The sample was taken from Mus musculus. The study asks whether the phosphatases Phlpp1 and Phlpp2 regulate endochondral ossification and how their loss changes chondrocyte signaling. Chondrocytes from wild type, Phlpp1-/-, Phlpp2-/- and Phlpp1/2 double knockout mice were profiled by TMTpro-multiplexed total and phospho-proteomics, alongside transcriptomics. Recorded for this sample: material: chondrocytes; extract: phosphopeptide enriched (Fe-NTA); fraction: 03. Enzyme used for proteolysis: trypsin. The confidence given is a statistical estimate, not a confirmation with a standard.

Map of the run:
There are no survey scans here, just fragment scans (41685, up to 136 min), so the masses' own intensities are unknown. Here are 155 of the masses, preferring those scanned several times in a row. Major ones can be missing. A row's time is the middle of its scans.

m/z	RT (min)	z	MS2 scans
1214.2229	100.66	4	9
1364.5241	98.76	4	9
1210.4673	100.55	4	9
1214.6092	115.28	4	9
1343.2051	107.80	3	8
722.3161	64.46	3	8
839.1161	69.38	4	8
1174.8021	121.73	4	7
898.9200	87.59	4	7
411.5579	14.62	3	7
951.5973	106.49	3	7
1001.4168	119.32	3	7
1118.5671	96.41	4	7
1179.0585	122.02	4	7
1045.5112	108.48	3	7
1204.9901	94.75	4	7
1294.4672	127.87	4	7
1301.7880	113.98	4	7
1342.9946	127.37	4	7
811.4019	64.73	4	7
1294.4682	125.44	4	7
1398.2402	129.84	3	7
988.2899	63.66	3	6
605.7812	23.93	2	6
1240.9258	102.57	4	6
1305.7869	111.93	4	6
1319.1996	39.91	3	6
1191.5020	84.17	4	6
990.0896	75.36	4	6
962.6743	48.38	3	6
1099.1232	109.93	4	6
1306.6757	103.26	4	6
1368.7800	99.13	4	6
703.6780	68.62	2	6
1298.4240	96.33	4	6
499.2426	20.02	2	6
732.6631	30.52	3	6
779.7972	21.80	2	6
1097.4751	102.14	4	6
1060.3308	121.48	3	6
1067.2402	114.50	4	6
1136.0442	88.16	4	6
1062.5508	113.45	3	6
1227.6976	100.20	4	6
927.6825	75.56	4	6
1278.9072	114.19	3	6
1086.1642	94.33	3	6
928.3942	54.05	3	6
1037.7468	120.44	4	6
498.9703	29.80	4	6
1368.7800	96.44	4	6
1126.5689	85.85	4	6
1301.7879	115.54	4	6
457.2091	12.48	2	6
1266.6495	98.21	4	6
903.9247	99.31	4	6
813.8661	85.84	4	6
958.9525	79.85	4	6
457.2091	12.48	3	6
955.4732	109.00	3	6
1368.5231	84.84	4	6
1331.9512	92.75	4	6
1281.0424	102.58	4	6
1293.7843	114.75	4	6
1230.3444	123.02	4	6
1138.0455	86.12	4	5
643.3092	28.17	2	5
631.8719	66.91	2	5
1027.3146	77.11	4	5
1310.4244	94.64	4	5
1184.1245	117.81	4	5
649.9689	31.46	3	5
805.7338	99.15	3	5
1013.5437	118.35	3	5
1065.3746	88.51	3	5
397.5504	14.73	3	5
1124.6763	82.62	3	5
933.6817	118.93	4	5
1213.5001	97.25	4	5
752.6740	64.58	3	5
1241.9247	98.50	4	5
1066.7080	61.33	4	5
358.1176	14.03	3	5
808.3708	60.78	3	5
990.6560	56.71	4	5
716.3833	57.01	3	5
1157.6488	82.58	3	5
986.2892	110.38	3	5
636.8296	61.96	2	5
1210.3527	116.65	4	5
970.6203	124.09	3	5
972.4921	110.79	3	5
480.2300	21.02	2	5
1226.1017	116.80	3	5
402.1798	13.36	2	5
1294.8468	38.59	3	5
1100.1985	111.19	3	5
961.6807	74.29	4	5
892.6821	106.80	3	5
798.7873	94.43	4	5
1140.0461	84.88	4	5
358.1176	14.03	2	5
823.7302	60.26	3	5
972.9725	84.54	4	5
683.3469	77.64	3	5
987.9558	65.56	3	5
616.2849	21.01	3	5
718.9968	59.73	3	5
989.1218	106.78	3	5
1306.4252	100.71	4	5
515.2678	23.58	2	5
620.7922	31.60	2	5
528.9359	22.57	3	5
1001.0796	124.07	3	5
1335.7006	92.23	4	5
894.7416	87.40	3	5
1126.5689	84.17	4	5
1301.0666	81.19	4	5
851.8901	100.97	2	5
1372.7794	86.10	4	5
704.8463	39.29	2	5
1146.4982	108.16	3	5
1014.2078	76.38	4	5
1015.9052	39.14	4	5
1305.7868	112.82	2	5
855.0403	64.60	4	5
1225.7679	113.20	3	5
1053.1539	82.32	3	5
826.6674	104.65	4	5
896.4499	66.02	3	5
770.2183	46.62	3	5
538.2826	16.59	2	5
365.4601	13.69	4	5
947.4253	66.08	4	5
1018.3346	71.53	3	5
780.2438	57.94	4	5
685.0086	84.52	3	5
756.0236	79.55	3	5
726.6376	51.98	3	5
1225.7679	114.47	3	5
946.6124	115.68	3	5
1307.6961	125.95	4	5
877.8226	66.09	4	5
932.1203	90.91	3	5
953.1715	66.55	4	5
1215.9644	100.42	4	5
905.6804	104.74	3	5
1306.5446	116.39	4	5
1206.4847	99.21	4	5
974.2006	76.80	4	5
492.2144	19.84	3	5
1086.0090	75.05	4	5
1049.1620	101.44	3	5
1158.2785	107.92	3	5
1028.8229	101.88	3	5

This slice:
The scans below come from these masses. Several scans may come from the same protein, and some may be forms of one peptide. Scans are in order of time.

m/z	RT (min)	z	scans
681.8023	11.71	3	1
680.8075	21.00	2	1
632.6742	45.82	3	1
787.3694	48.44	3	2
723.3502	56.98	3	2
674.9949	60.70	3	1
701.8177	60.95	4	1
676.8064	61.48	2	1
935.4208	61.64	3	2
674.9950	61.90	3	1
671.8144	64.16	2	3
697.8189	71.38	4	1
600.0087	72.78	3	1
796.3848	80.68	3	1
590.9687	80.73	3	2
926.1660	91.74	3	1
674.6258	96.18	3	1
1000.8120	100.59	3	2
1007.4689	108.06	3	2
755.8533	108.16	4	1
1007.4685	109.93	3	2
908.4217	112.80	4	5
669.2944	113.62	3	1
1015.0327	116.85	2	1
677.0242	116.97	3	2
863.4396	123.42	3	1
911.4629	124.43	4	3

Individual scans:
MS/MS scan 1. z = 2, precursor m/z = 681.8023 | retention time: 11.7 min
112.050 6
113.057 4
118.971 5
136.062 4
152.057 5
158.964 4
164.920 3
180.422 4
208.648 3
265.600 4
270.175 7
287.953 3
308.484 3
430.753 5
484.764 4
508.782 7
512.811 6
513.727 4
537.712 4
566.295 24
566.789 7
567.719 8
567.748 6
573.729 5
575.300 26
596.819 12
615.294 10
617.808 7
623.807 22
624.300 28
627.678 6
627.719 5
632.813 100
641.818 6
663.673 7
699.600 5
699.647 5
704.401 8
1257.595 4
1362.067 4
Candidate sequences:
* [+304.2071]-RQDRSS[+79.9663]DD, unlikely
* [+304.2071]-RQDRS[+79.9663]SDD, unlikely
The site of the modification is ambiguous.
From: Multiple myeloma tumor-associated protein 2 homolog (Mmtag2, Q99LX5), if the peptide is right
What each peak is (first sequence): 704.40 b3, 430.75 b4(2+), 615.29 b7(2+), 508.78 b6-H3PO4(2+), 566.30 b7-H3PO4(2+), 632.81 parent-H3PO4(2+)

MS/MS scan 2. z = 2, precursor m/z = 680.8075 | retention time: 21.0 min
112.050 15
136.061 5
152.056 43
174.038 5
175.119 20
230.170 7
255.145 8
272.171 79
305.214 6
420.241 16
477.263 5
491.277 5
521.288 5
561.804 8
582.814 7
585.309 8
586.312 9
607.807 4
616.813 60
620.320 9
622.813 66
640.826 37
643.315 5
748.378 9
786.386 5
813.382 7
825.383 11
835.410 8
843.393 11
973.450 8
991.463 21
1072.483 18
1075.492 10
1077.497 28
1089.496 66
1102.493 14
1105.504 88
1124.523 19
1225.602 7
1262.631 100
Candidate sequences:
* [+304.2071]-DAEQSSS[+79.9663]PR, probable
* [+304.2071]-DAEQSS[+79.9663]SPR, unlikely
The site of the modification is ambiguous.
From: Nuclear factor 1 C-type (Nfic, P70255)
What each peak is (first sequence): 175.12 y1, 272.17 y2, 420.24 b1, 491.28 b2, 620.32 b3, 748.38 b4, 835.41 b5, 255.15 y2-NH3, 643.32 y6-H3PO4, 843.39 y8-H3PO4, 991.46 b7-H3PO4, 305.21 tag ion

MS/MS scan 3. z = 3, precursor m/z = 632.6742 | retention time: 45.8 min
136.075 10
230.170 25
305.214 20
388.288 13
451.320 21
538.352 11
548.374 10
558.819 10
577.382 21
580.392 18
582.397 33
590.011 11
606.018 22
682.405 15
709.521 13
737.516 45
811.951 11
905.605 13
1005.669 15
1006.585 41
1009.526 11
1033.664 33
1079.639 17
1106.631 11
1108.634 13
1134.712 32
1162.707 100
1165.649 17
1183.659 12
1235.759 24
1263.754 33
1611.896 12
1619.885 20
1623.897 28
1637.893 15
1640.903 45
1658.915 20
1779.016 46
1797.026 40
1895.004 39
Candidate sequences:
* [+304.2071]-RTLPSTSS[+79.9663]SGSK[+304.2071], unlikely
* [+304.2071]-RTLPS[+79.9663]TSSSGSK[+304.2071], unlikely
* [+304.2071]-RTLPSTS[+79.9663]SSGSK[+304.2071], unlikely
* [+304.2071]-RTLPST[+79.9663]SSSGSK[+304.2071], unlikely
The site of the modification is ambiguous.
From: Nuclear factor 1 C-type (Nfic, P70255)
What each peak is (first sequence): 451.32 y1, 538.35 y2, 682.41 y4, 558.82 b8-H3PO4(2+), 305.21 tag ion

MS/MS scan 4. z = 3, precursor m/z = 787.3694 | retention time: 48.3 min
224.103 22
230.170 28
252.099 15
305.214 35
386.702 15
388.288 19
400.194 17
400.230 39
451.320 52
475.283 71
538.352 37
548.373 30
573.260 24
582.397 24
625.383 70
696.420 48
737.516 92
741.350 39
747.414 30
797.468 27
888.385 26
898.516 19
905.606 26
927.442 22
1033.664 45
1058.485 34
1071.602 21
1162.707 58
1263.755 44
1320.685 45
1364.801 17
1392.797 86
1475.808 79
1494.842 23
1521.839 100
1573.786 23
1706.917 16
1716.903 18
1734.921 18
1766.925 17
Candidate sequences:
* [+304.2071]-ST[+79.9663]PAM[+15.9949]MNGQGSTTASSK[+304.2071], likely
* [+304.2071]-S[+79.9663]TPAM[+15.9949]MNGQGSTTASSK[+304.2071], unlikely
The site of the modification is ambiguous.
From: Zinc finger protein AEBP2 (Aebp2, Q9Z248)
What each peak is (first sequence): 451.32 y1, 538.35 y2, 625.38 y3, 696.42 y4, 797.47 y5, 898.52 y6, 573.26 b2, 741.35 b4, 888.39 b5, 475.28 b2-H3PO4, 305.21 tag ion

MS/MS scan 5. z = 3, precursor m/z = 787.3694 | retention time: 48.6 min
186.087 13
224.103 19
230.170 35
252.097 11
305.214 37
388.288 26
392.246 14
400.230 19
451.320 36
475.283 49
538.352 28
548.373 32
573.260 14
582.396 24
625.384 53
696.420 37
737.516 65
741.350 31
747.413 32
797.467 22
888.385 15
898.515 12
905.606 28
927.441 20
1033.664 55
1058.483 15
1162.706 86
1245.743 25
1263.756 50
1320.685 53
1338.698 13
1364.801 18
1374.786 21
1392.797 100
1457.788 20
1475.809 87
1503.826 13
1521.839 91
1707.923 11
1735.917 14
Candidate sequences:
* [+304.2071]-ST[+79.9663]PAM[+15.9949]MNGQGSTTASSK[+304.2071], probable
From: Zinc finger protein AEBP2 (Aebp2, Q9Z248)
What each peak is: 451.32 y1, 538.35 y2, 625.38 y3, 696.42 y4, 797.47 y5, 898.52 y6, 392.25 b1, 573.26 b2, 741.35 b4, 888.39 b5, 475.28 b2-H3PO4, 305.21 tag ion

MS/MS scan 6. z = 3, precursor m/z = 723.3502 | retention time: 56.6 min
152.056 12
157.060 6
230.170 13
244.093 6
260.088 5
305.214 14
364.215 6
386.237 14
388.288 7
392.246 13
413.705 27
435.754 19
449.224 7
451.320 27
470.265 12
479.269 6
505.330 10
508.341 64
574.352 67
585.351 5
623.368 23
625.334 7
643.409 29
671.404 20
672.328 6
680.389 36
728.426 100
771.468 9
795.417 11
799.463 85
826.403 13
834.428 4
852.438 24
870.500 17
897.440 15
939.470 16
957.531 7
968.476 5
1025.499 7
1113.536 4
Candidate sequences:
* [+304.2071]-SLS[+79.9663]PGAASSSSGDGDGK[+304.2071], confident
From: Zinc finger protein AEBP2 (Aebp2, Q9Z248)
What each peak is: 451.32 y1, 508.34 y2, 623.37 y3, 680.39 y4, 795.42 y5, 852.44 y6, 939.47 y7, 1113.54 y9, 392.25 b1, 505.33 b2, 672.33 b3, 826.40 b5, 897.44 b6, 968.48 b7, 834.43 y6-H2O, 574.35 b3-H3PO4, 671.40 b4-H3PO4, 728.43 b5-H3PO4, 799.46 b6-H3PO4, 870.50 b7-H3PO4, 957.53 b8-H3PO4, 260.09 SGD internal, 305.21 tag ion

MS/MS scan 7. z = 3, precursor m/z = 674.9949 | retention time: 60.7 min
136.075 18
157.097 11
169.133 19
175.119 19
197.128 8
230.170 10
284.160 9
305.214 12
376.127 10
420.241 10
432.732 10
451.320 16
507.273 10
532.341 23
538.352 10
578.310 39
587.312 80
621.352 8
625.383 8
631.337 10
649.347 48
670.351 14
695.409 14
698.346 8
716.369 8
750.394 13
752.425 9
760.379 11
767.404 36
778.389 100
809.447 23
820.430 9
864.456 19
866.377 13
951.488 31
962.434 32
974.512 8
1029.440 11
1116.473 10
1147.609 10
Candidate sequences:
* [+304.2071]-DSAAEPVSPPT[+79.9663]PTVDR, confident
From: RE1-silencing transcription factor (Rest, Q8VIG1)
What each peak is: 175.12 y1, 587.31 y5, 962.43 y8, 420.24 b1, 507.27 b2, 578.31 b3, 649.35 b4, 778.39 b5, 974.51 b7, 670.35 y6-H3PO4, 767.40 y7-H3PO4, 864.46 y8-H3PO4, 432.73 y8-H3PO4(2+), 951.49 y9-H3PO4, 1147.61 y11-H3PO4, 631.34 b4-H2O, 760.38 b5-H2O, 621.35 a4, 750.39 a5, 169.13 PV-CO internal, 197.13 PV internal, 284.16 PVS internal, 376.13 PPT[+79.9663] internal, 305.21 tag ion

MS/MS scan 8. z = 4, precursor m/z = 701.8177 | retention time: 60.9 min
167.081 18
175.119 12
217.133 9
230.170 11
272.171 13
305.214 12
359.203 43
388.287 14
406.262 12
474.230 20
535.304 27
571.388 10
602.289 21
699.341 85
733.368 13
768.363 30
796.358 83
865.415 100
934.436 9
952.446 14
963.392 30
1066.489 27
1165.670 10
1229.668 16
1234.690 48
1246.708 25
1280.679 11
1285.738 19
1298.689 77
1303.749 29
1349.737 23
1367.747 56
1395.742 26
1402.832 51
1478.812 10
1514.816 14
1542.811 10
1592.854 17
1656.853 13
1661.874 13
Candidate sequences:
* [+304.2071]-TEM[+15.9949]DK[+304.2071]S[+79.9663]PFNSPS[+79.9663]PQDSPR, confident
From: Nuclear factor 1 C-type (Nfic, P70255)
What each peak is: 175.12 y1, 272.17 y2, 359.20 y3, 474.23 y4, 602.29 y5, 699.34 y6, 963.39 y8, 406.26 b1, 535.30 b2, 1229.67 b5, 768.36 y7-H3PO4, 865.42 y8-H3PO4, 952.45 y9-H3PO4, 1066.49 y10-H3PO4, 733.37 b4-CH4SO, 1165.67 b5-CH4SO, 1298.69 b6-H3PO4, 1395.74 b7-H3PO4, 1542.81 b8-H3PO4, 1656.85 b9-H3PO4, 305.21 tag ion

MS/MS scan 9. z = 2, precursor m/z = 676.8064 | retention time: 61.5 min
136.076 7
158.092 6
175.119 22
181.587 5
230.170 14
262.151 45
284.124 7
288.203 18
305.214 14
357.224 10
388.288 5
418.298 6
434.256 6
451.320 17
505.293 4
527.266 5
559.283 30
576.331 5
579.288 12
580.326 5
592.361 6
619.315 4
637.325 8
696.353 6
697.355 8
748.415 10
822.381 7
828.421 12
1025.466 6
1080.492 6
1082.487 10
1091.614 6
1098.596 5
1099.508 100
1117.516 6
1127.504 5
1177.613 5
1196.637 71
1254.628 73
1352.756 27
Candidate sequences:
* [+304.2071]-EFDSDS[+79.9663]LR, probable
* [+304.2071]-EFDS[+79.9663]DSLR, unlikely
The site of the modification is ambiguous.
From: Ankyrin-3 (Ank3, G5E8K5)
What each peak is (first sequence): 175.12 y1, 288.20 y2, 434.26 b1, 696.35 b3, 158.09 y1-NH3, 357.22 y3-H3PO4, 559.28 y5-H3PO4, 305.21 tag ion

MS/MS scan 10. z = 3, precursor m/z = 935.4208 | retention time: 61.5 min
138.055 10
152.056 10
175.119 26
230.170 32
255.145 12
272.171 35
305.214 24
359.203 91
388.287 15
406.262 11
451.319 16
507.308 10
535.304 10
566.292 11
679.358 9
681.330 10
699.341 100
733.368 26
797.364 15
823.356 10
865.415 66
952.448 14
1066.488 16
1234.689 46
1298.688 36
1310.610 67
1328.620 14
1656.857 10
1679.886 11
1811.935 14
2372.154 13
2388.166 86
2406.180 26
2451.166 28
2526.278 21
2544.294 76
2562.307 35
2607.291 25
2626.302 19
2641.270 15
The same neutral mass as scan 8, in a different charge state. Shared peaks include that scan's b1, b2, y1, y2, y3 and y6.
Candidate sequences:
* [+304.2071]-TEM[+15.9949]DK[+304.2071]S[+79.9663]PFNSPS[+79.9663]PQDSPR, confident
From: Nuclear factor 1 C-type (Nfic, P70255)
What each peak is: 175.12 y1, 272.17 y2, 359.20 y3, 699.34 y6, 406.26 b1, 535.30 b2, 797.36 b4, 255.15 y2-NH3, 681.33 y6-H2O, 865.42 y8-H3PO4, 952.45 y9-H3PO4, 1066.49 y10-H3PO4, 1310.61 y12-H3PO4, 733.37 b4-CH4SO, 1298.69 b6-H3PO4, 1656.86 b9-H3PO4, 507.31 a2, 305.21 tag ion

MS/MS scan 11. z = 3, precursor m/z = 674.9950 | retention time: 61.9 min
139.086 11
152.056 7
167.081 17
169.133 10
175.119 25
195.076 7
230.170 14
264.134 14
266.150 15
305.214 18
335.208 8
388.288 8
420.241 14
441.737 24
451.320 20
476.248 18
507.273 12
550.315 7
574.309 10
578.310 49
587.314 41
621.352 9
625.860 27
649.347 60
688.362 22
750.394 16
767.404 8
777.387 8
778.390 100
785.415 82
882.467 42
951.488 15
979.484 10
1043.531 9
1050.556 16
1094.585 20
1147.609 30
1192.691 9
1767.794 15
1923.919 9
The same precursor as scan 7. A modification may sit on another residue here, which would move the fragments between the two sites. The peaks in common include that scan's b1, b2, b3, b4, b5, y1 and y5.
Candidate sequences:
* [+304.2071]-DSAAEPVS[+79.9663]PPTPTVDR, confident
From: RE1-silencing transcription factor (Rest, Q8VIG1)
What each peak is: 175.12 y1, 587.31 y5, 688.36 y6, 785.42 y7, 882.47 y8, 441.74 y8(2+), 420.24 b1, 507.27 b2, 578.31 b3, 649.35 b4, 778.39 b5, 767.40 y7-H2O, 951.49 y9-H3PO4, 476.25 y9-H3PO4(2+), 1050.56 y10-H3PO4, 1147.61 y11-H3PO4, 574.31 y11-H3PO4(2+), 1043.53 b8-H3PO4, 550.32 a3, 621.35 a4, 750.39 a5, 305.21 tag ion

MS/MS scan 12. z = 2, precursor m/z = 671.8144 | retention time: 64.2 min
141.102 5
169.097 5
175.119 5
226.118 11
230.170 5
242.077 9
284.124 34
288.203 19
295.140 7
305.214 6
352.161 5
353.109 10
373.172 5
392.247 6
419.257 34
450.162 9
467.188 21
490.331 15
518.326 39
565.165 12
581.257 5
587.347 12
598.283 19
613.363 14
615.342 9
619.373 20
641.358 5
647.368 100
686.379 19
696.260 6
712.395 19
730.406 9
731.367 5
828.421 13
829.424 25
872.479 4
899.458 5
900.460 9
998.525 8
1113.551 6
Candidate sequences:
* [+304.2071]-NVEPQS[+79.9663]GDL, confident
From: Sorting nexin-29 (Snx29, Q9D3S3)
What each peak is: 696.26 y6, 419.26 b1, 518.33 b2, 647.37 b3, 872.48 b5, 373.17 y4-H3PO4, 598.28 y6-H3PO4, 998.53 b7-H3PO4, 1113.55 b8-H3PO4, 490.33 a2, 619.37 a3, 226.12 PQ internal, 565.17 PQS[+79.9663]GD internal, 305.21 tag ion

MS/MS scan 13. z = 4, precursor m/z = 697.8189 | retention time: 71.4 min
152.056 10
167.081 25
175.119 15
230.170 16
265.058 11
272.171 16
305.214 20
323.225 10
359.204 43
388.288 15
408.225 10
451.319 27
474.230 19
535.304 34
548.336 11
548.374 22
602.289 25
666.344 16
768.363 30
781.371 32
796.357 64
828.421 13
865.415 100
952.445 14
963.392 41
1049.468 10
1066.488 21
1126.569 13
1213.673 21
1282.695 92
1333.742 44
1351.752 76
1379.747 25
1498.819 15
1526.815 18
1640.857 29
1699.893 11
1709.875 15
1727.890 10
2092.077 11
Against scan 10, this peptide measures about 15.99 Da lighter. Recurring here: scan 10's b2, y1, y2 and y3. Shifted by that mass: scan 10's b4 to 781.37.
Candidate sequences:
* [+304.2071]-TEMDK[+304.2071]S[+79.9663]PFNSPS[+79.9663]PQDSPR, confident
From: Nuclear factor 1 C-type (Nfic, P70255)
What each peak is: 175.12 y1, 272.17 y2, 359.20 y3, 474.23 y4, 602.29 y5, 963.39 y8, 535.30 b2, 666.34 b3, 781.37 b4, 1213.67 b5, 768.36 y7-H3PO4, 865.42 y8-H3PO4, 952.45 y9-H3PO4, 1066.49 y10-H3PO4, 1282.70 b6-H3PO4, 1379.75 b7-H3PO4, 1526.82 b8-H3PO4, 1640.86 b9-H3PO4, 1727.89 b10-H3PO4, 265.06 S[+79.9663]P internal, 548.34 DK[+304.2071] internal, 305.21 tag ion

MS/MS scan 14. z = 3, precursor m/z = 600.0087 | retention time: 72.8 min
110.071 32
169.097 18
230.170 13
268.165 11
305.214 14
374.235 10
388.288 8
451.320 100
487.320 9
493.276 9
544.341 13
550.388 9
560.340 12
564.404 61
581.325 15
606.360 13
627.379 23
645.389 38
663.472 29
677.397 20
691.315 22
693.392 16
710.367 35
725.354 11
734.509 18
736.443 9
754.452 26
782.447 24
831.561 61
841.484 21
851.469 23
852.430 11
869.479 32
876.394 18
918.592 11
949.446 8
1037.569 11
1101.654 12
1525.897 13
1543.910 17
Candidate sequences:
* [+304.2071]-S[+79.9663]LGTHSPAVLK[+304.2071], confident
From: Proliferation marker protein Ki-67 (Mki67, E9PVX6)
What each peak is: 451.32 y1, 564.40 y2, 663.47 y3, 734.51 y4, 831.56 y5, 918.59 y6, 487.32 b2-H3PO4, 544.34 b3-H3PO4, 645.39 b4-H3PO4, 725.35 b4-H2O, 782.45 b5-H3PO4, 869.48 b6-H3PO4, 949.45 b6-H2O, 1037.57 b8-H3PO4, 169.10 PA internal, 268.17 PAV internal, 110.07 Imm-H, 305.21 tag ion

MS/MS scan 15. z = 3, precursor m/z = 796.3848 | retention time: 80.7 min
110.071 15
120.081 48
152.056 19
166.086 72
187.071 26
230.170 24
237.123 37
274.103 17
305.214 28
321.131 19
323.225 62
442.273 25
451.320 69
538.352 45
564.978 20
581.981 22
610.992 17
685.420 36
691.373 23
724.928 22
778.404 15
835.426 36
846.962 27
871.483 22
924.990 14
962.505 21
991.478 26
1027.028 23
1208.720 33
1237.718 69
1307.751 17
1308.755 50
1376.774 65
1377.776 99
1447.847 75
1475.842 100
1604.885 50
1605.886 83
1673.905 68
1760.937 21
Candidate sequences:
* [+304.2071]-AWESGSS[+79.9663]PAEEGEFSK[+304.2071] selected as M+1, likely
* [+304.2071]-AWESGS[+79.9663]SPAEEGEFSK[+304.2071] selected as M+1, unlikely
The site of the modification is ambiguous.
From: RE1-silencing transcription factor (Rest, Q8VIG1)
What each peak is (first sequence): 451.32 y1, 538.35 y2, 685.42 y3, 871.48 y5, 691.37 b3, 778.40 b4, 835.43 b5, 991.48 b7-H3PO4, 274.10 ESG internal, 120.08 Imm-F, 305.21 tag ion

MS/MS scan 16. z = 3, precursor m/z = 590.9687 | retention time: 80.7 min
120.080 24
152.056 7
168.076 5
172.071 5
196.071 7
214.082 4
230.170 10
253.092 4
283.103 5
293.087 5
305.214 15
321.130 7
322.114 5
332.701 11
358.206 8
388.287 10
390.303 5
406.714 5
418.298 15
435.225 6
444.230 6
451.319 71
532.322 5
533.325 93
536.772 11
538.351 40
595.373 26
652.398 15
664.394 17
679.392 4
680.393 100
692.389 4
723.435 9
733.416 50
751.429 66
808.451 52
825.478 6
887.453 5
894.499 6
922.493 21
Candidate sequences:
* [+304.2071]-LDFAGNSS[+79.9663]GSK[+304.2071], probable
From: Proliferation marker protein Ki-67 (Mki67, E9PVX6)
What each peak is: 451.32 y1, 538.35 y2, 595.37 y3, 418.30 b1, 533.33 b2, 680.39 b3, 751.43 b4, 808.45 b5, 922.49 b6, 664.39 y4-H3PO4, 332.70 y4-H3PO4(2+), 733.42 b4-H2O, 390.30 a1, 652.40 a3, 723.44 a4, 894.50 a6, 172.07 GN internal, 120.08 Imm-F, 305.21 tag ion

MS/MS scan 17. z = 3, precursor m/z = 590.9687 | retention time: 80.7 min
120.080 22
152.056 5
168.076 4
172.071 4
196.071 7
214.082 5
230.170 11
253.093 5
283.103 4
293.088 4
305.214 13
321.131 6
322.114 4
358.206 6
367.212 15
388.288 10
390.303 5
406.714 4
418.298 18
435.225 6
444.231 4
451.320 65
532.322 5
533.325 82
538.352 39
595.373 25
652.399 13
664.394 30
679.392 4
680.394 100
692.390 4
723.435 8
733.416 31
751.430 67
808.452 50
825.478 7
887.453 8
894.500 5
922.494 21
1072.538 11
Same precursor as scan 16 and at about the same time. Shared peaks include scan 16's b2, b3, b4, b5, b6, y1, y2 and y3.
Candidate sequences:
* [+304.2071]-LDFAGNSS[+79.9663]GSK[+304.2071], probable
* [+304.2071]-LDFAGNS[+79.9663]SGSK[+304.2071], unlikely
The site of the modification is ambiguous.
From: Proliferation marker protein Ki-67 (Mki67, E9PVX6)
What each peak is (first sequence): 451.32 y1, 538.35 y2, 595.37 y3, 418.30 b1, 533.33 b2, 680.39 b3, 751.43 b4, 808.45 b5, 922.49 b6, 664.39 y4-H3PO4, 733.42 b4-H2O, 390.30 a1, 652.40 a3, 723.44 a4, 894.50 a6, 172.07 GN internal, 120.08 Imm-F, 305.21 tag ion

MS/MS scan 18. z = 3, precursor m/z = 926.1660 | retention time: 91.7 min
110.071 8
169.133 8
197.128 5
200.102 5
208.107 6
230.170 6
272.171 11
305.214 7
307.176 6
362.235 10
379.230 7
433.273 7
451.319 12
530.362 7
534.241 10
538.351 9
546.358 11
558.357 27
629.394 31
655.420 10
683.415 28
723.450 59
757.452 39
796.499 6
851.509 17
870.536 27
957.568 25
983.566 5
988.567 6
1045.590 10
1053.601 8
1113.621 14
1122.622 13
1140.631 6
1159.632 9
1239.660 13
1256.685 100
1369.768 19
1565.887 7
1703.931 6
Candidate sequences:
* [+304.2071]-GPVAQLSSS[+79.9663]PVLPNGHQPLLQPR, probable
* [+304.2071]-GPVAQLSS[+79.9663]SPVLPNGHQPLLQPR, unlikely
The site of the modification is ambiguous.
From: WASH complex subunit 2 (Washc2, Q6PGL7)
What each peak is (first sequence): 272.17 y2, 723.45 y6, 851.51 y7, 988.57 y8, 1045.59 y9, 1159.63 y10, 1256.69 y11, 1369.77 y12, 1565.89 y14, 362.24 b1, 558.36 b3, 629.39 b4, 757.45 b5, 870.54 b6, 957.57 b7, 1239.66 y11-NH3, 1113.62 b9-H3PO4, 530.36 a3, 169.13 PV-CO internal, 197.13 PV internal, 200.10 AQ internal, 534.24 PNGHQ internal, 110.07 Imm-H, 305.21 tag ion

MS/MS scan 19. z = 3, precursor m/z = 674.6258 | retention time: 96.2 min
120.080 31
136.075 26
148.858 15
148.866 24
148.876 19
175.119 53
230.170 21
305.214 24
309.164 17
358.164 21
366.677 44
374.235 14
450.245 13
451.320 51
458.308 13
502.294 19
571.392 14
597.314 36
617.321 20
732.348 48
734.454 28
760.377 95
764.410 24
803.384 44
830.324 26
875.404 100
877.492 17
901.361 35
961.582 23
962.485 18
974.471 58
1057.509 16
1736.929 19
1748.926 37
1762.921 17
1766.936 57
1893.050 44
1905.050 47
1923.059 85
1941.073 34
Candidate sequences:
* [+304.2071]-S[+79.9663]QDDAM[+15.9949]VDYFFQR, confident
From: Pumilio homolog 1 (Pum1, Q80U78)
What each peak is: 175.12 y1, 450.25 y3, 597.31 y4, 760.38 y5, 875.40 y6, 974.47 y7, 830.32 b4, 901.36 b5, 1057.51 y8-CH4SO, 502.29 b2-H3PO4, 617.32 b3-H3PO4, 732.35 b4-H3PO4, 803.38 b5-H3PO4, 120.08 Imm-F, 136.08 Imm-Y, 305.21 tag ion

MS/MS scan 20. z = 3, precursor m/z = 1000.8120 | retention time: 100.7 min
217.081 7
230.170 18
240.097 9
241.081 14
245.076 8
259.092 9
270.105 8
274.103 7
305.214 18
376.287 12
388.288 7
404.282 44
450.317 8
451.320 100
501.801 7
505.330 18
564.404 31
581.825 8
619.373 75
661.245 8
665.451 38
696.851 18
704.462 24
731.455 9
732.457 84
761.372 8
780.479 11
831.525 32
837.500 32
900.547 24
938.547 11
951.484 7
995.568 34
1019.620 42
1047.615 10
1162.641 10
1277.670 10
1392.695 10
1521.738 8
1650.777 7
Candidate sequences:
* [+304.2071]-VTNIVS[+79.9663]FDDDEEEQGTGDTLK[+304.2071], confident
From: Sorting nexin-29 (Snx29, Q9D3S3)
What each peak is: 451.32 y1, 564.40 y2, 665.45 y3, 780.48 y4, 837.50 y5, 938.55 y6, 995.57 y7, 404.28 b1, 505.33 b2, 619.37 b3, 732.46 b4, 831.53 b5, 900.55 b6-H3PO4, 1047.62 b7-H3PO4, 1162.64 b8-H3PO4, 1277.67 b9-H3PO4, 1392.70 b10-H3PO4, 1521.74 b11-H3PO4, 1650.78 b12-H3PO4, 376.29 a1, 704.46 a4, 217.08 DT internal, 241.08 EE-H2O internal, 245.08 DE internal, 259.09 EE internal, 274.10 TGD internal, 305.21 tag ion

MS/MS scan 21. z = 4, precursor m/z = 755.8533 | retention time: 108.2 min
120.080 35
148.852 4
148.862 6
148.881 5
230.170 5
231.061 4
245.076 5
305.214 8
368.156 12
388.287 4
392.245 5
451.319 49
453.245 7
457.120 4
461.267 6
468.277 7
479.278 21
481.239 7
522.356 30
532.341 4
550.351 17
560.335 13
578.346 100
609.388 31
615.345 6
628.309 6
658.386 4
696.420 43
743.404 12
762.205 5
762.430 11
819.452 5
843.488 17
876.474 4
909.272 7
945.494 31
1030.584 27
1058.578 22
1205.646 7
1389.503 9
Candidate sequences:
* [+304.2071]-SSVPSGGS[+79.9663]LFGDDEDDDLFSSAK[+304.2071], confident
From: WASH complex subunit 2 (Washc2, Q6PGL7)
What each peak is: 451.32 y1, 522.36 y2, 609.39 y3, 696.42 y4, 843.49 y5, 392.25 b1, 479.28 b2, 578.35 b3, 762.43 b5, 819.45 b6, 876.47 b7, 461.27 b2-H2O, 560.34 b3-H2O, 945.49 b8-H3PO4, 1058.58 b9-H3PO4, 1205.65 b10-H3PO4, 550.35 a3, 231.06 DD internal, 245.08 DE internal, 120.08 Imm-F, 305.21 tag ion

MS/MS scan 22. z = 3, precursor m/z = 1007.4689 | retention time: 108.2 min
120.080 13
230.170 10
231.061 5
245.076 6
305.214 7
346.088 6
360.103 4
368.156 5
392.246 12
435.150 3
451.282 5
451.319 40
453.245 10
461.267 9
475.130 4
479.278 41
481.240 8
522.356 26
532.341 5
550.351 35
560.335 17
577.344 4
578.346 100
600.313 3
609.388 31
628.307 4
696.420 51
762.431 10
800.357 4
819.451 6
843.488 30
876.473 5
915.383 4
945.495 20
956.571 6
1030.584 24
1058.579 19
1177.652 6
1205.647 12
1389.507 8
The same neutral mass as scan 21, in a different charge state and at about the same time. The peaks in common include scan 21's b5, b6, b7, y1, y2, y3, y4 and y5.
Candidate sequences:
* [+304.2071]-SSVPSGGS[+79.9663]LFGDDEDDDLFSSAK[+304.2071], confident
From: WASH complex subunit 2 (Washc2, Q6PGL7)
What each peak is: 451.32 y1, 522.36 y2, 609.39 y3, 696.42 y4, 843.49 y5, 956.57 y6, 392.25 b1, 479.28 b2, 578.35 b3, 762.43 b5, 819.45 b6, 876.47 b7, 461.27 b2-H2O, 560.34 b3-H2O, 945.50 b8-H3PO4, 1058.58 b9-H3PO4, 1205.65 b10-H3PO4, 451.28 a2, 550.35 a3, 231.06 DD internal, 245.08 DE internal, 346.09 DDD internal, 360.10 DDE internal, 435.15 FGDD internal, 475.13 DDED internal, 120.08 Imm-F, 305.21 tag ion

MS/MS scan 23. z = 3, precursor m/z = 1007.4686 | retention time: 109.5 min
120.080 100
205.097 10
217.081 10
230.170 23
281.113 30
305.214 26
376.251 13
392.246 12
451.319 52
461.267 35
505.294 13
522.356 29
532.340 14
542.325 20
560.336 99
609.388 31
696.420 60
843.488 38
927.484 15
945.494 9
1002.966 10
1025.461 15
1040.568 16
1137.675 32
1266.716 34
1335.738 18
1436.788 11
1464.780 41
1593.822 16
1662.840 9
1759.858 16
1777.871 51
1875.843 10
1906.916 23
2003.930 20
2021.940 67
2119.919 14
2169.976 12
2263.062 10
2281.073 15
Same neutral mass as scan 21, in a different charge state. A modification may sit on another residue here, which would move the fragments between the two sites. Shared peaks include that scan's b1, y1, y2, y3, y4 and y5.
Candidate sequences:
* [+304.2071]-SS[+79.9663]VPSGGSLFGDDEDDDLFSSAK[+304.2071], probable
From: WASH complex subunit 2 (Washc2, Q6PGL7)
What each peak is: 451.32 y1, 522.36 y2, 609.39 y3, 696.42 y4, 843.49 y5, 392.25 b1, 461.27 b2-H3PO4, 560.34 b3-H3PO4, 945.49 b8-H3PO4, 1025.46 b8-H2O, 205.10 FG internal, 120.08 Imm-F, 305.21 tag ion

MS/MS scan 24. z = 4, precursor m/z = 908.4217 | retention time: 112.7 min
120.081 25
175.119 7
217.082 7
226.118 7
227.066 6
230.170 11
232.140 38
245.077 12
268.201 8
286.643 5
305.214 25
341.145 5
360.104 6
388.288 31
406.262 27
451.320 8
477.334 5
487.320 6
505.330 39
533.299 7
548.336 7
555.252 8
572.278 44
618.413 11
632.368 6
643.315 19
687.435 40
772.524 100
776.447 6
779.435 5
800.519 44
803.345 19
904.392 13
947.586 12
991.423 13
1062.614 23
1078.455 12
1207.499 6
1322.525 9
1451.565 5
Candidate sequences:
* [+304.2071]-TVLS[+79.9663]LFDEDEDK[+304.2071]VEDESSTC[+57.0215]APQDGR, confident
From: WASH complex subunit 2 (Washc2, Q6PGL7)
What each peak is: 175.12 y1, 232.14 y2, 572.28 y5, 286.64 y5(2+), 643.32 y6, 803.35 y7, 904.39 y8, 991.42 y9, 1078.46 y10, 1207.50 y11, 1322.53 y12, 1451.57 y13, 406.26 b1, 505.33 b2, 618.41 b3, 555.25 y5-NH3, 487.32 b2-H2O, 687.44 b4-H3PO4, 800.52 b5-H3PO4, 947.59 b6-H3PO4, 1062.61 b7-H3PO4, 477.33 a2, 217.08 ES internal, 226.12 PQ internal, 227.07 DE-H2O internal, 245.08 DE internal, 341.15 PQD internal, 360.10 DED internal, 548.34 DK[+304.2071] internal, 776.45 EDK[+304.2071]V internal, 120.08 Imm-F, 305.21 tag ion

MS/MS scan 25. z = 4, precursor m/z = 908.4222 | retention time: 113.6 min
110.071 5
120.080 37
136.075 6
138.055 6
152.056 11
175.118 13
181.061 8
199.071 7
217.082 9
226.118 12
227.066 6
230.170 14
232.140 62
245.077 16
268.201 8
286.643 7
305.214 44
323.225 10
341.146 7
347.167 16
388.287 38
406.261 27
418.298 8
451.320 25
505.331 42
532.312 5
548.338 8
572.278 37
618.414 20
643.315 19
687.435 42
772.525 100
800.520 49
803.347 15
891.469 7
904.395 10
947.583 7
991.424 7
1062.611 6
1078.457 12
Same precursor as scan 24. The peaks in common include that scan's y2, y5, y5(2+), y6, y7, y8, y9 and y10.
Candidate sequences:
* [+304.2071]-TVLS[+79.9663]LFDEDEDK[+304.2071]VEDESSTC[+57.0215]APQDGR, confident
From: WASH complex subunit 2 (Washc2, Q6PGL7)
What each peak is: 175.12 y1, 232.14 y2, 347.17 y3, 572.28 y5, 286.64 y5(2+), 643.32 y6, 803.35 y7, 904.40 y8, 991.42 y9, 1078.46 y10, 406.26 b1, 505.33 b2, 618.41 b3, 687.44 b4-H3PO4, 800.52 b5-H3PO4, 947.58 b6-H3PO4, 1062.61 b7-H3PO4, 199.07 ES-H2O internal, 217.08 ES internal, 226.12 PQ internal, 227.07 DE-H2O internal, 245.08 DE internal, 341.15 PQD internal, 548.34 DK[+304.2071] internal, 120.08 Imm-F, 305.21 tag ion

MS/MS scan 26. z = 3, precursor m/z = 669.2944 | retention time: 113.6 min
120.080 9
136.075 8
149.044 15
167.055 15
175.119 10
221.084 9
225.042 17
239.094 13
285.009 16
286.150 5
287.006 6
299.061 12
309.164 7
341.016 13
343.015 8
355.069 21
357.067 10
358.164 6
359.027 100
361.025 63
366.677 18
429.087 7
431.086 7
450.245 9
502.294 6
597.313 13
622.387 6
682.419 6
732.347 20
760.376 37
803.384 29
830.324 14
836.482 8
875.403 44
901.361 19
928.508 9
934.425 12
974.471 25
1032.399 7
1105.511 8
Compared with scan 19, the neutral mass is about 15.99 Da lighter. Recurring here: scan 19's b4, b5, y1, y3, y4, y5, y6 and y7.
Candidate sequences:
* [+304.2071]-S[+79.9663]QDDAMVDYFFQR, confident
From: Pumilio homolog 1 (Pum1, Q80U78)
What each peak is: 175.12 y1, 450.25 y3, 597.31 y4, 760.38 y5, 875.40 y6, 974.47 y7, 1105.51 y8, 830.32 b4, 901.36 b5, 1032.40 b6, 286.15 y2-NH3, 502.29 b2-H3PO4, 732.35 b4-H3PO4, 803.38 b5-H3PO4, 934.43 b6-H3PO4, 120.08 Imm-F, 136.08 Imm-Y

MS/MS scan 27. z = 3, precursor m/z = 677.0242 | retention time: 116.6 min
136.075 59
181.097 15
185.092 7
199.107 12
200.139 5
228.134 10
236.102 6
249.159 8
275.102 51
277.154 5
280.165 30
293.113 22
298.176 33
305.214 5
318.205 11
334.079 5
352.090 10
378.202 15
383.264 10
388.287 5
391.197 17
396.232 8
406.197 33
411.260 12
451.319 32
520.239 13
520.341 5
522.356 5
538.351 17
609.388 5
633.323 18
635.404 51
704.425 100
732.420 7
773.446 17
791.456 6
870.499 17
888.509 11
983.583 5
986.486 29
Candidate sequences:
* [+42.0106]-SYINLPTVLPSS[+79.9663]PSK[+304.2071], probable
From: Thymidine kinase, cytosolic (Tk1, P04184)
What each peak is: 451.32 y1, 538.35 y2, 635.40 y3, 318.21 y3(2+), 986.49 y6, 293.11 b2, 406.20 b3, 520.24 b4, 633.32 b5, 520.34 y2-H2O, 704.43 y4-H3PO4, 791.46 y5-H3PO4, 396.23 y5-H3PO4(2+), 888.51 y6-H3PO4, 275.10 b2-H2O, 378.20 a3, 181.10 PT-H2O internal, 185.09 PS internal, 199.11 PT internal, 200.14 IN-CO internal, 228.13 IN internal, 249.16 YI-CO internal, 277.15 YI internal, 280.17 PTV-H2O internal, 298.18 PTV internal, 334.08 PSS[+79.9663]-H2O internal, 352.09 PSS[+79.9663] internal, 391.20 YIN internal, 411.26 LPTV internal, 136.08 Imm-Y, 305.21 tag ion

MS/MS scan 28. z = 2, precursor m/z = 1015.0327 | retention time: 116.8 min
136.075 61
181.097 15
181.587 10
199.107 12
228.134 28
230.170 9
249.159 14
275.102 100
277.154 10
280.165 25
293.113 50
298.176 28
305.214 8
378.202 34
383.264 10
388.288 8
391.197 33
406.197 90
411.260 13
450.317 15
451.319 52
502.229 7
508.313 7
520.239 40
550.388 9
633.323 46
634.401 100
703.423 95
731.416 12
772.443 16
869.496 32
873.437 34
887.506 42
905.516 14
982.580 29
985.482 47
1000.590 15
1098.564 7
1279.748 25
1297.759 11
Candidate sequences:
* [+42.0106]-SYINLPTVLPSS[+79.9663]PSK[+304.2071], unlikely
* [+42.0106]-SYINLPT[+79.9663]VLPSSPSK[+304.2071], unlikely
* [+42.0106]-SYINLPTVLPS[+79.9663]SPSK[+304.2071], unlikely
* [+42.0106]-SYINLPTVLPSSPS[+79.9663]K[+304.2071], unlikely
The site of the modification is ambiguous.
From: Thymidine kinase, cytosolic (Tk1, P04184)
What each peak is (first sequence): 451.32 y1, 293.11 b2, 406.20 b3, 520.24 b4, 633.32 b5, 275.10 b2-H2O, 502.23 b4-H2O, 378.20 a3, 280.17 PTV-H2O internal, 298.18 PTV internal, 391.20 YIN internal, 411.26 LPTV internal, 508.31 PTVLP internal, 136.08 Imm-Y, 305.21 tag ion

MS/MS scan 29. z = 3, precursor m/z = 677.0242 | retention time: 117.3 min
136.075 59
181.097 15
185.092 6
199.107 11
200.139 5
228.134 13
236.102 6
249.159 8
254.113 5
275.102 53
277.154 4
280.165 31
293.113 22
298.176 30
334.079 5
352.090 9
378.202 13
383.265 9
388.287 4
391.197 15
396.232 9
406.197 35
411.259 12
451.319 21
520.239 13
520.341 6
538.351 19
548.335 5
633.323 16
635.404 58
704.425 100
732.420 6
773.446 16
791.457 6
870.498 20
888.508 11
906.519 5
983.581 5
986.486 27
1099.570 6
The same precursor as scan 27. Shared peaks include that scan's b2, b3, b4, b5, y1, y2, y3 and y6.
Candidate sequences:
* [+42.0106]-SYINLPTVLPSS[+79.9663]PSK[+304.2071], probable
From: Thymidine kinase, cytosolic (Tk1, P04184)
What each peak is: 451.32 y1, 538.35 y2, 635.40 y3, 986.49 y6, 1099.57 y7, 293.11 b2, 406.20 b3, 520.24 b4, 633.32 b5, 520.34 y2-H2O, 704.43 y4-H3PO4, 791.46 y5-H3PO4, 396.23 y5-H3PO4(2+), 888.51 y6-H3PO4, 275.10 b2-H2O, 378.20 a3, 181.10 PT-H2O internal, 185.09 PS internal, 199.11 PT internal, 200.14 IN-CO internal, 228.13 IN internal, 249.16 YI-CO internal, 277.15 YI internal, 280.17 PTV-H2O internal, 298.18 PTV internal, 334.08 PSS[+79.9663]-H2O internal, 352.09 PSS[+79.9663] internal, 391.20 YIN internal, 411.26 LPTV internal, 136.08 Imm-Y

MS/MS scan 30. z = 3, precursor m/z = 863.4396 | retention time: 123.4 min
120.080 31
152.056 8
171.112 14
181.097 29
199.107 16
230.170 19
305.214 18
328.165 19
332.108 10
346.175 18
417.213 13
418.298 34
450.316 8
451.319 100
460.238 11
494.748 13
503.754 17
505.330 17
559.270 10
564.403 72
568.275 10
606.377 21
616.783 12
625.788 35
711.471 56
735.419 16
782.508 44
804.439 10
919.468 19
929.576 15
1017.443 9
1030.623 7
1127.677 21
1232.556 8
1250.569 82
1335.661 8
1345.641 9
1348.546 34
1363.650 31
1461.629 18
Candidate sequences:
* [+304.2071]-LSTES[+79.9663]DSEDLPTFAFLK[+304.2071], confident
From: Structure-specific endonuclease subunit EME1 (Eme1, Q8BJW7)
What each peak is: 451.32 y1, 564.40 y2, 711.47 y3, 782.51 y4, 929.58 y5, 1030.62 y6, 1127.68 y7, 418.30 b1, 505.33 b2, 606.38 b3, 735.42 b4, 1017.44 b6, 1348.55 b9, 1461.63 b10, 804.44 b5-H3PO4, 919.47 b6-H3PO4, 1250.57 b9-H3PO4, 1363.65 b10-H3PO4, 171.11 PT-CO internal, 181.10 PT-H2O internal, 199.11 PT internal, 328.17 PTF-H2O internal, 332.11 DSE internal, 346.18 PTF internal, 417.21 PTFA internal, 120.08 Imm-F, 305.21 tag ion

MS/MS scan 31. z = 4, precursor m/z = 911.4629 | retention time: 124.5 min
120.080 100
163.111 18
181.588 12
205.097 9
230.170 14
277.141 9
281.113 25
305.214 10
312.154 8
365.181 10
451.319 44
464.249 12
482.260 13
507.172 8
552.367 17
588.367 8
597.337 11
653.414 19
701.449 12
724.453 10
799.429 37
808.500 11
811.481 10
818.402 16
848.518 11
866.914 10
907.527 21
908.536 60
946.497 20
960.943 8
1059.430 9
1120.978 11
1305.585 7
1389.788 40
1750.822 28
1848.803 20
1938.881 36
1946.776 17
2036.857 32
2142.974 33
Candidate sequences:
* [+304.2071]-TS[+79.9663]LLFEDDAESGSSLFGLPPTSVPSATTK[+304.2071], likely
* [+304.2071]-T[+79.9663]SLLFEDDAESGSSLFGLPPTSVPSATTK[+304.2071], unlikely
The site of the modification is ambiguous.
From: WASH complex subunit 2 (Washc2, Q6PGL7)
What each peak is (first sequence): 451.32 y1, 552.37 y2, 653.41 y3, 724.45 y4, 811.48 y5, 908.54 y6, 1389.79 y11, 799.43 b4, 946.50 b5, 1305.59 b8, 588.37 b3-H3PO4, 701.45 b4-H3PO4, 848.52 b5-H3PO4, 205.10 FG internal, 482.26 PPTSV internal, 507.17 FEDD internal, 120.08 Imm-F, 305.21 tag ion

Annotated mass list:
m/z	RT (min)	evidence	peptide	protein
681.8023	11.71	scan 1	[+304.2071]-RQDRSS[+79.9663]DD (only a guess)	Mmtag2, if the peptide is right
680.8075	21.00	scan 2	[+304.2071]-DAEQSSS[+79.9663]PR (site uncertain)	Nfic
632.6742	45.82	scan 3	[+304.2071]-RTLPSTSS[+79.9663]SGSK[+304.2071] (site uncertain)	Nfic
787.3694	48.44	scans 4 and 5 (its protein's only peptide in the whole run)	[+304.2071]-ST[+79.9663]PAM[+15.9949]MNGQGSTTASSK[+304.2071]	Aebp2 (rests on one peptide)
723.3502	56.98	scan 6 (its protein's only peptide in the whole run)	[+304.2071]-SLS[+79.9663]PGAASSSSGDGDGK[+304.2071]	Aebp2 (rests on one peptide)
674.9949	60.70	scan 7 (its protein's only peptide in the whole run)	[+304.2071]-DSAAEPVSPPT[+79.9663]PTVDR	Rest (rests on one peptide)
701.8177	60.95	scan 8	[+304.2071]-TEM[+15.9949]DK[+304.2071]S[+79.9663]PFNSPS[+79.9663]PQDSPR	Nfic
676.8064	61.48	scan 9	[+304.2071]-EFDSDS[+79.9663]LR (site uncertain)	Ank3
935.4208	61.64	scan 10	[+304.2071]-TEM[+15.9949]DK[+304.2071]S[+79.9663]PFNSPS[+79.9663]PQDSPR	Nfic
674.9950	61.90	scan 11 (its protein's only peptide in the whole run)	[+304.2071]-DSAAEPVS[+79.9663]PPTPTVDR	Rest (rests on one peptide)
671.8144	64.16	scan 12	[+304.2071]-NVEPQS[+79.9663]GDL	Snx29
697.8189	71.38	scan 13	[+304.2071]-TEMDK[+304.2071]S[+79.9663]PFNSPS[+79.9663]PQDSPR	Nfic
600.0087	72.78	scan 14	[+304.2071]-S[+79.9663]LGTHSPAVLK[+304.2071]	Mki67
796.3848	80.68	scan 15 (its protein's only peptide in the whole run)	[+304.2071]-AWESGSS[+79.9663]PAEEGEFSK[+304.2071] selected as M+1 (site uncertain)	Rest (rests on one peptide)
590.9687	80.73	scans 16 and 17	[+304.2071]-LDFAGNSS[+79.9663]GSK[+304.2071]	Mki67
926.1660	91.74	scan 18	[+304.2071]-GPVAQLSSS[+79.9663]PVLPNGHQPLLQPR (site uncertain)	Washc2
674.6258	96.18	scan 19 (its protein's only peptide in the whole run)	[+304.2071]-S[+79.9663]QDDAM[+15.9949]VDYFFQR	Pum1 (rests on one peptide)
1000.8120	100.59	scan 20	[+304.2071]-VTNIVS[+79.9663]FDDDEEEQGTGDTLK[+304.2071]	Snx29
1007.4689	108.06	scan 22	[+304.2071]-SSVPSGGS[+79.9663]LFGDDEDDDLFSSAK[+304.2071]	Washc2
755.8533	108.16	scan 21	[+304.2071]-SSVPSGGS[+79.9663]LFGDDEDDDLFSSAK[+304.2071]	Washc2
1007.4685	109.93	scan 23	[+304.2071]-SS[+79.9663]VPSGGSLFGDDEDDDLFSSAK[+304.2071]	Washc2
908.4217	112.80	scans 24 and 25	[+304.2071]-TVLS[+79.9663]LFDEDEDK[+304.2071]VEDESSTC[+57.0215]APQDGR	Washc2
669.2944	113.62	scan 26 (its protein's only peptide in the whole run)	[+304.2071]-S[+79.9663]QDDAMVDYFFQR	Pum1 (rests on one peptide)
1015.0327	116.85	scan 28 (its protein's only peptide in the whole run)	[+42.0106]-SYINLPTVLPSS[+79.9663]PSK[+304.2071] (site uncertain)	Tk1 (rests on one peptide)
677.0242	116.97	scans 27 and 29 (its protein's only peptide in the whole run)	[+42.0106]-SYINLPTVLPSS[+79.9663]PSK[+304.2071]	Tk1 (rests on one peptide)
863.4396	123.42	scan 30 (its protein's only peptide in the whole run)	[+304.2071]-LSTES[+79.9663]DSEDLPTFAFLK[+304.2071]	Eme1 (rests on one peptide)
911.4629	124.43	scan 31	[+304.2071]-TS[+79.9663]LLFEDDAESGSSLFGLPPTSVPSATTK[+304.2071] (site uncertain)	Washc2

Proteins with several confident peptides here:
- Scans 2, 3, 8, 10 and 13: 3 peptides of Nuclear factor 1 C-type (Nfic, P70255). These scans cover residues 188-196, 269-280 and 328-345 of its 439 residues.
- Scans 4, 5 and 6: 2 peptides of Zinc finger protein AEBP2 (Aebp2, Q9Z248). These scans cover residues 129-145 and 234-250 of its 504 residues.
- Scans 7, 11 and 15: 2 peptides of RE1-silencing transcription factor (Rest, Q8VIG1). These scans cover residues 193-208 and 943-958 of its 1082 residues.
- Scans 12 and 20: 2 peptides of Sorting nexin-29 (Snx29, Q9D3S3). These scans cover residues 263-283 and 810-818 of its 818 residues.
- Scans 14, 16 and 17: 2 peptides of Proliferation marker protein Ki-67 (Mki67, E9PVX6). These scans cover residues 498-508 and 1180-1190 of its 3177 residues.
- Scans 18, 21, 22, 23, 24, 25 and 31: 4 peptides of WASH complex subunit 2 (Washc2, Q6PGL7). These scans cover residues 683-711, 795-820, 866-888 and 1059-1081 of its 1334 residues.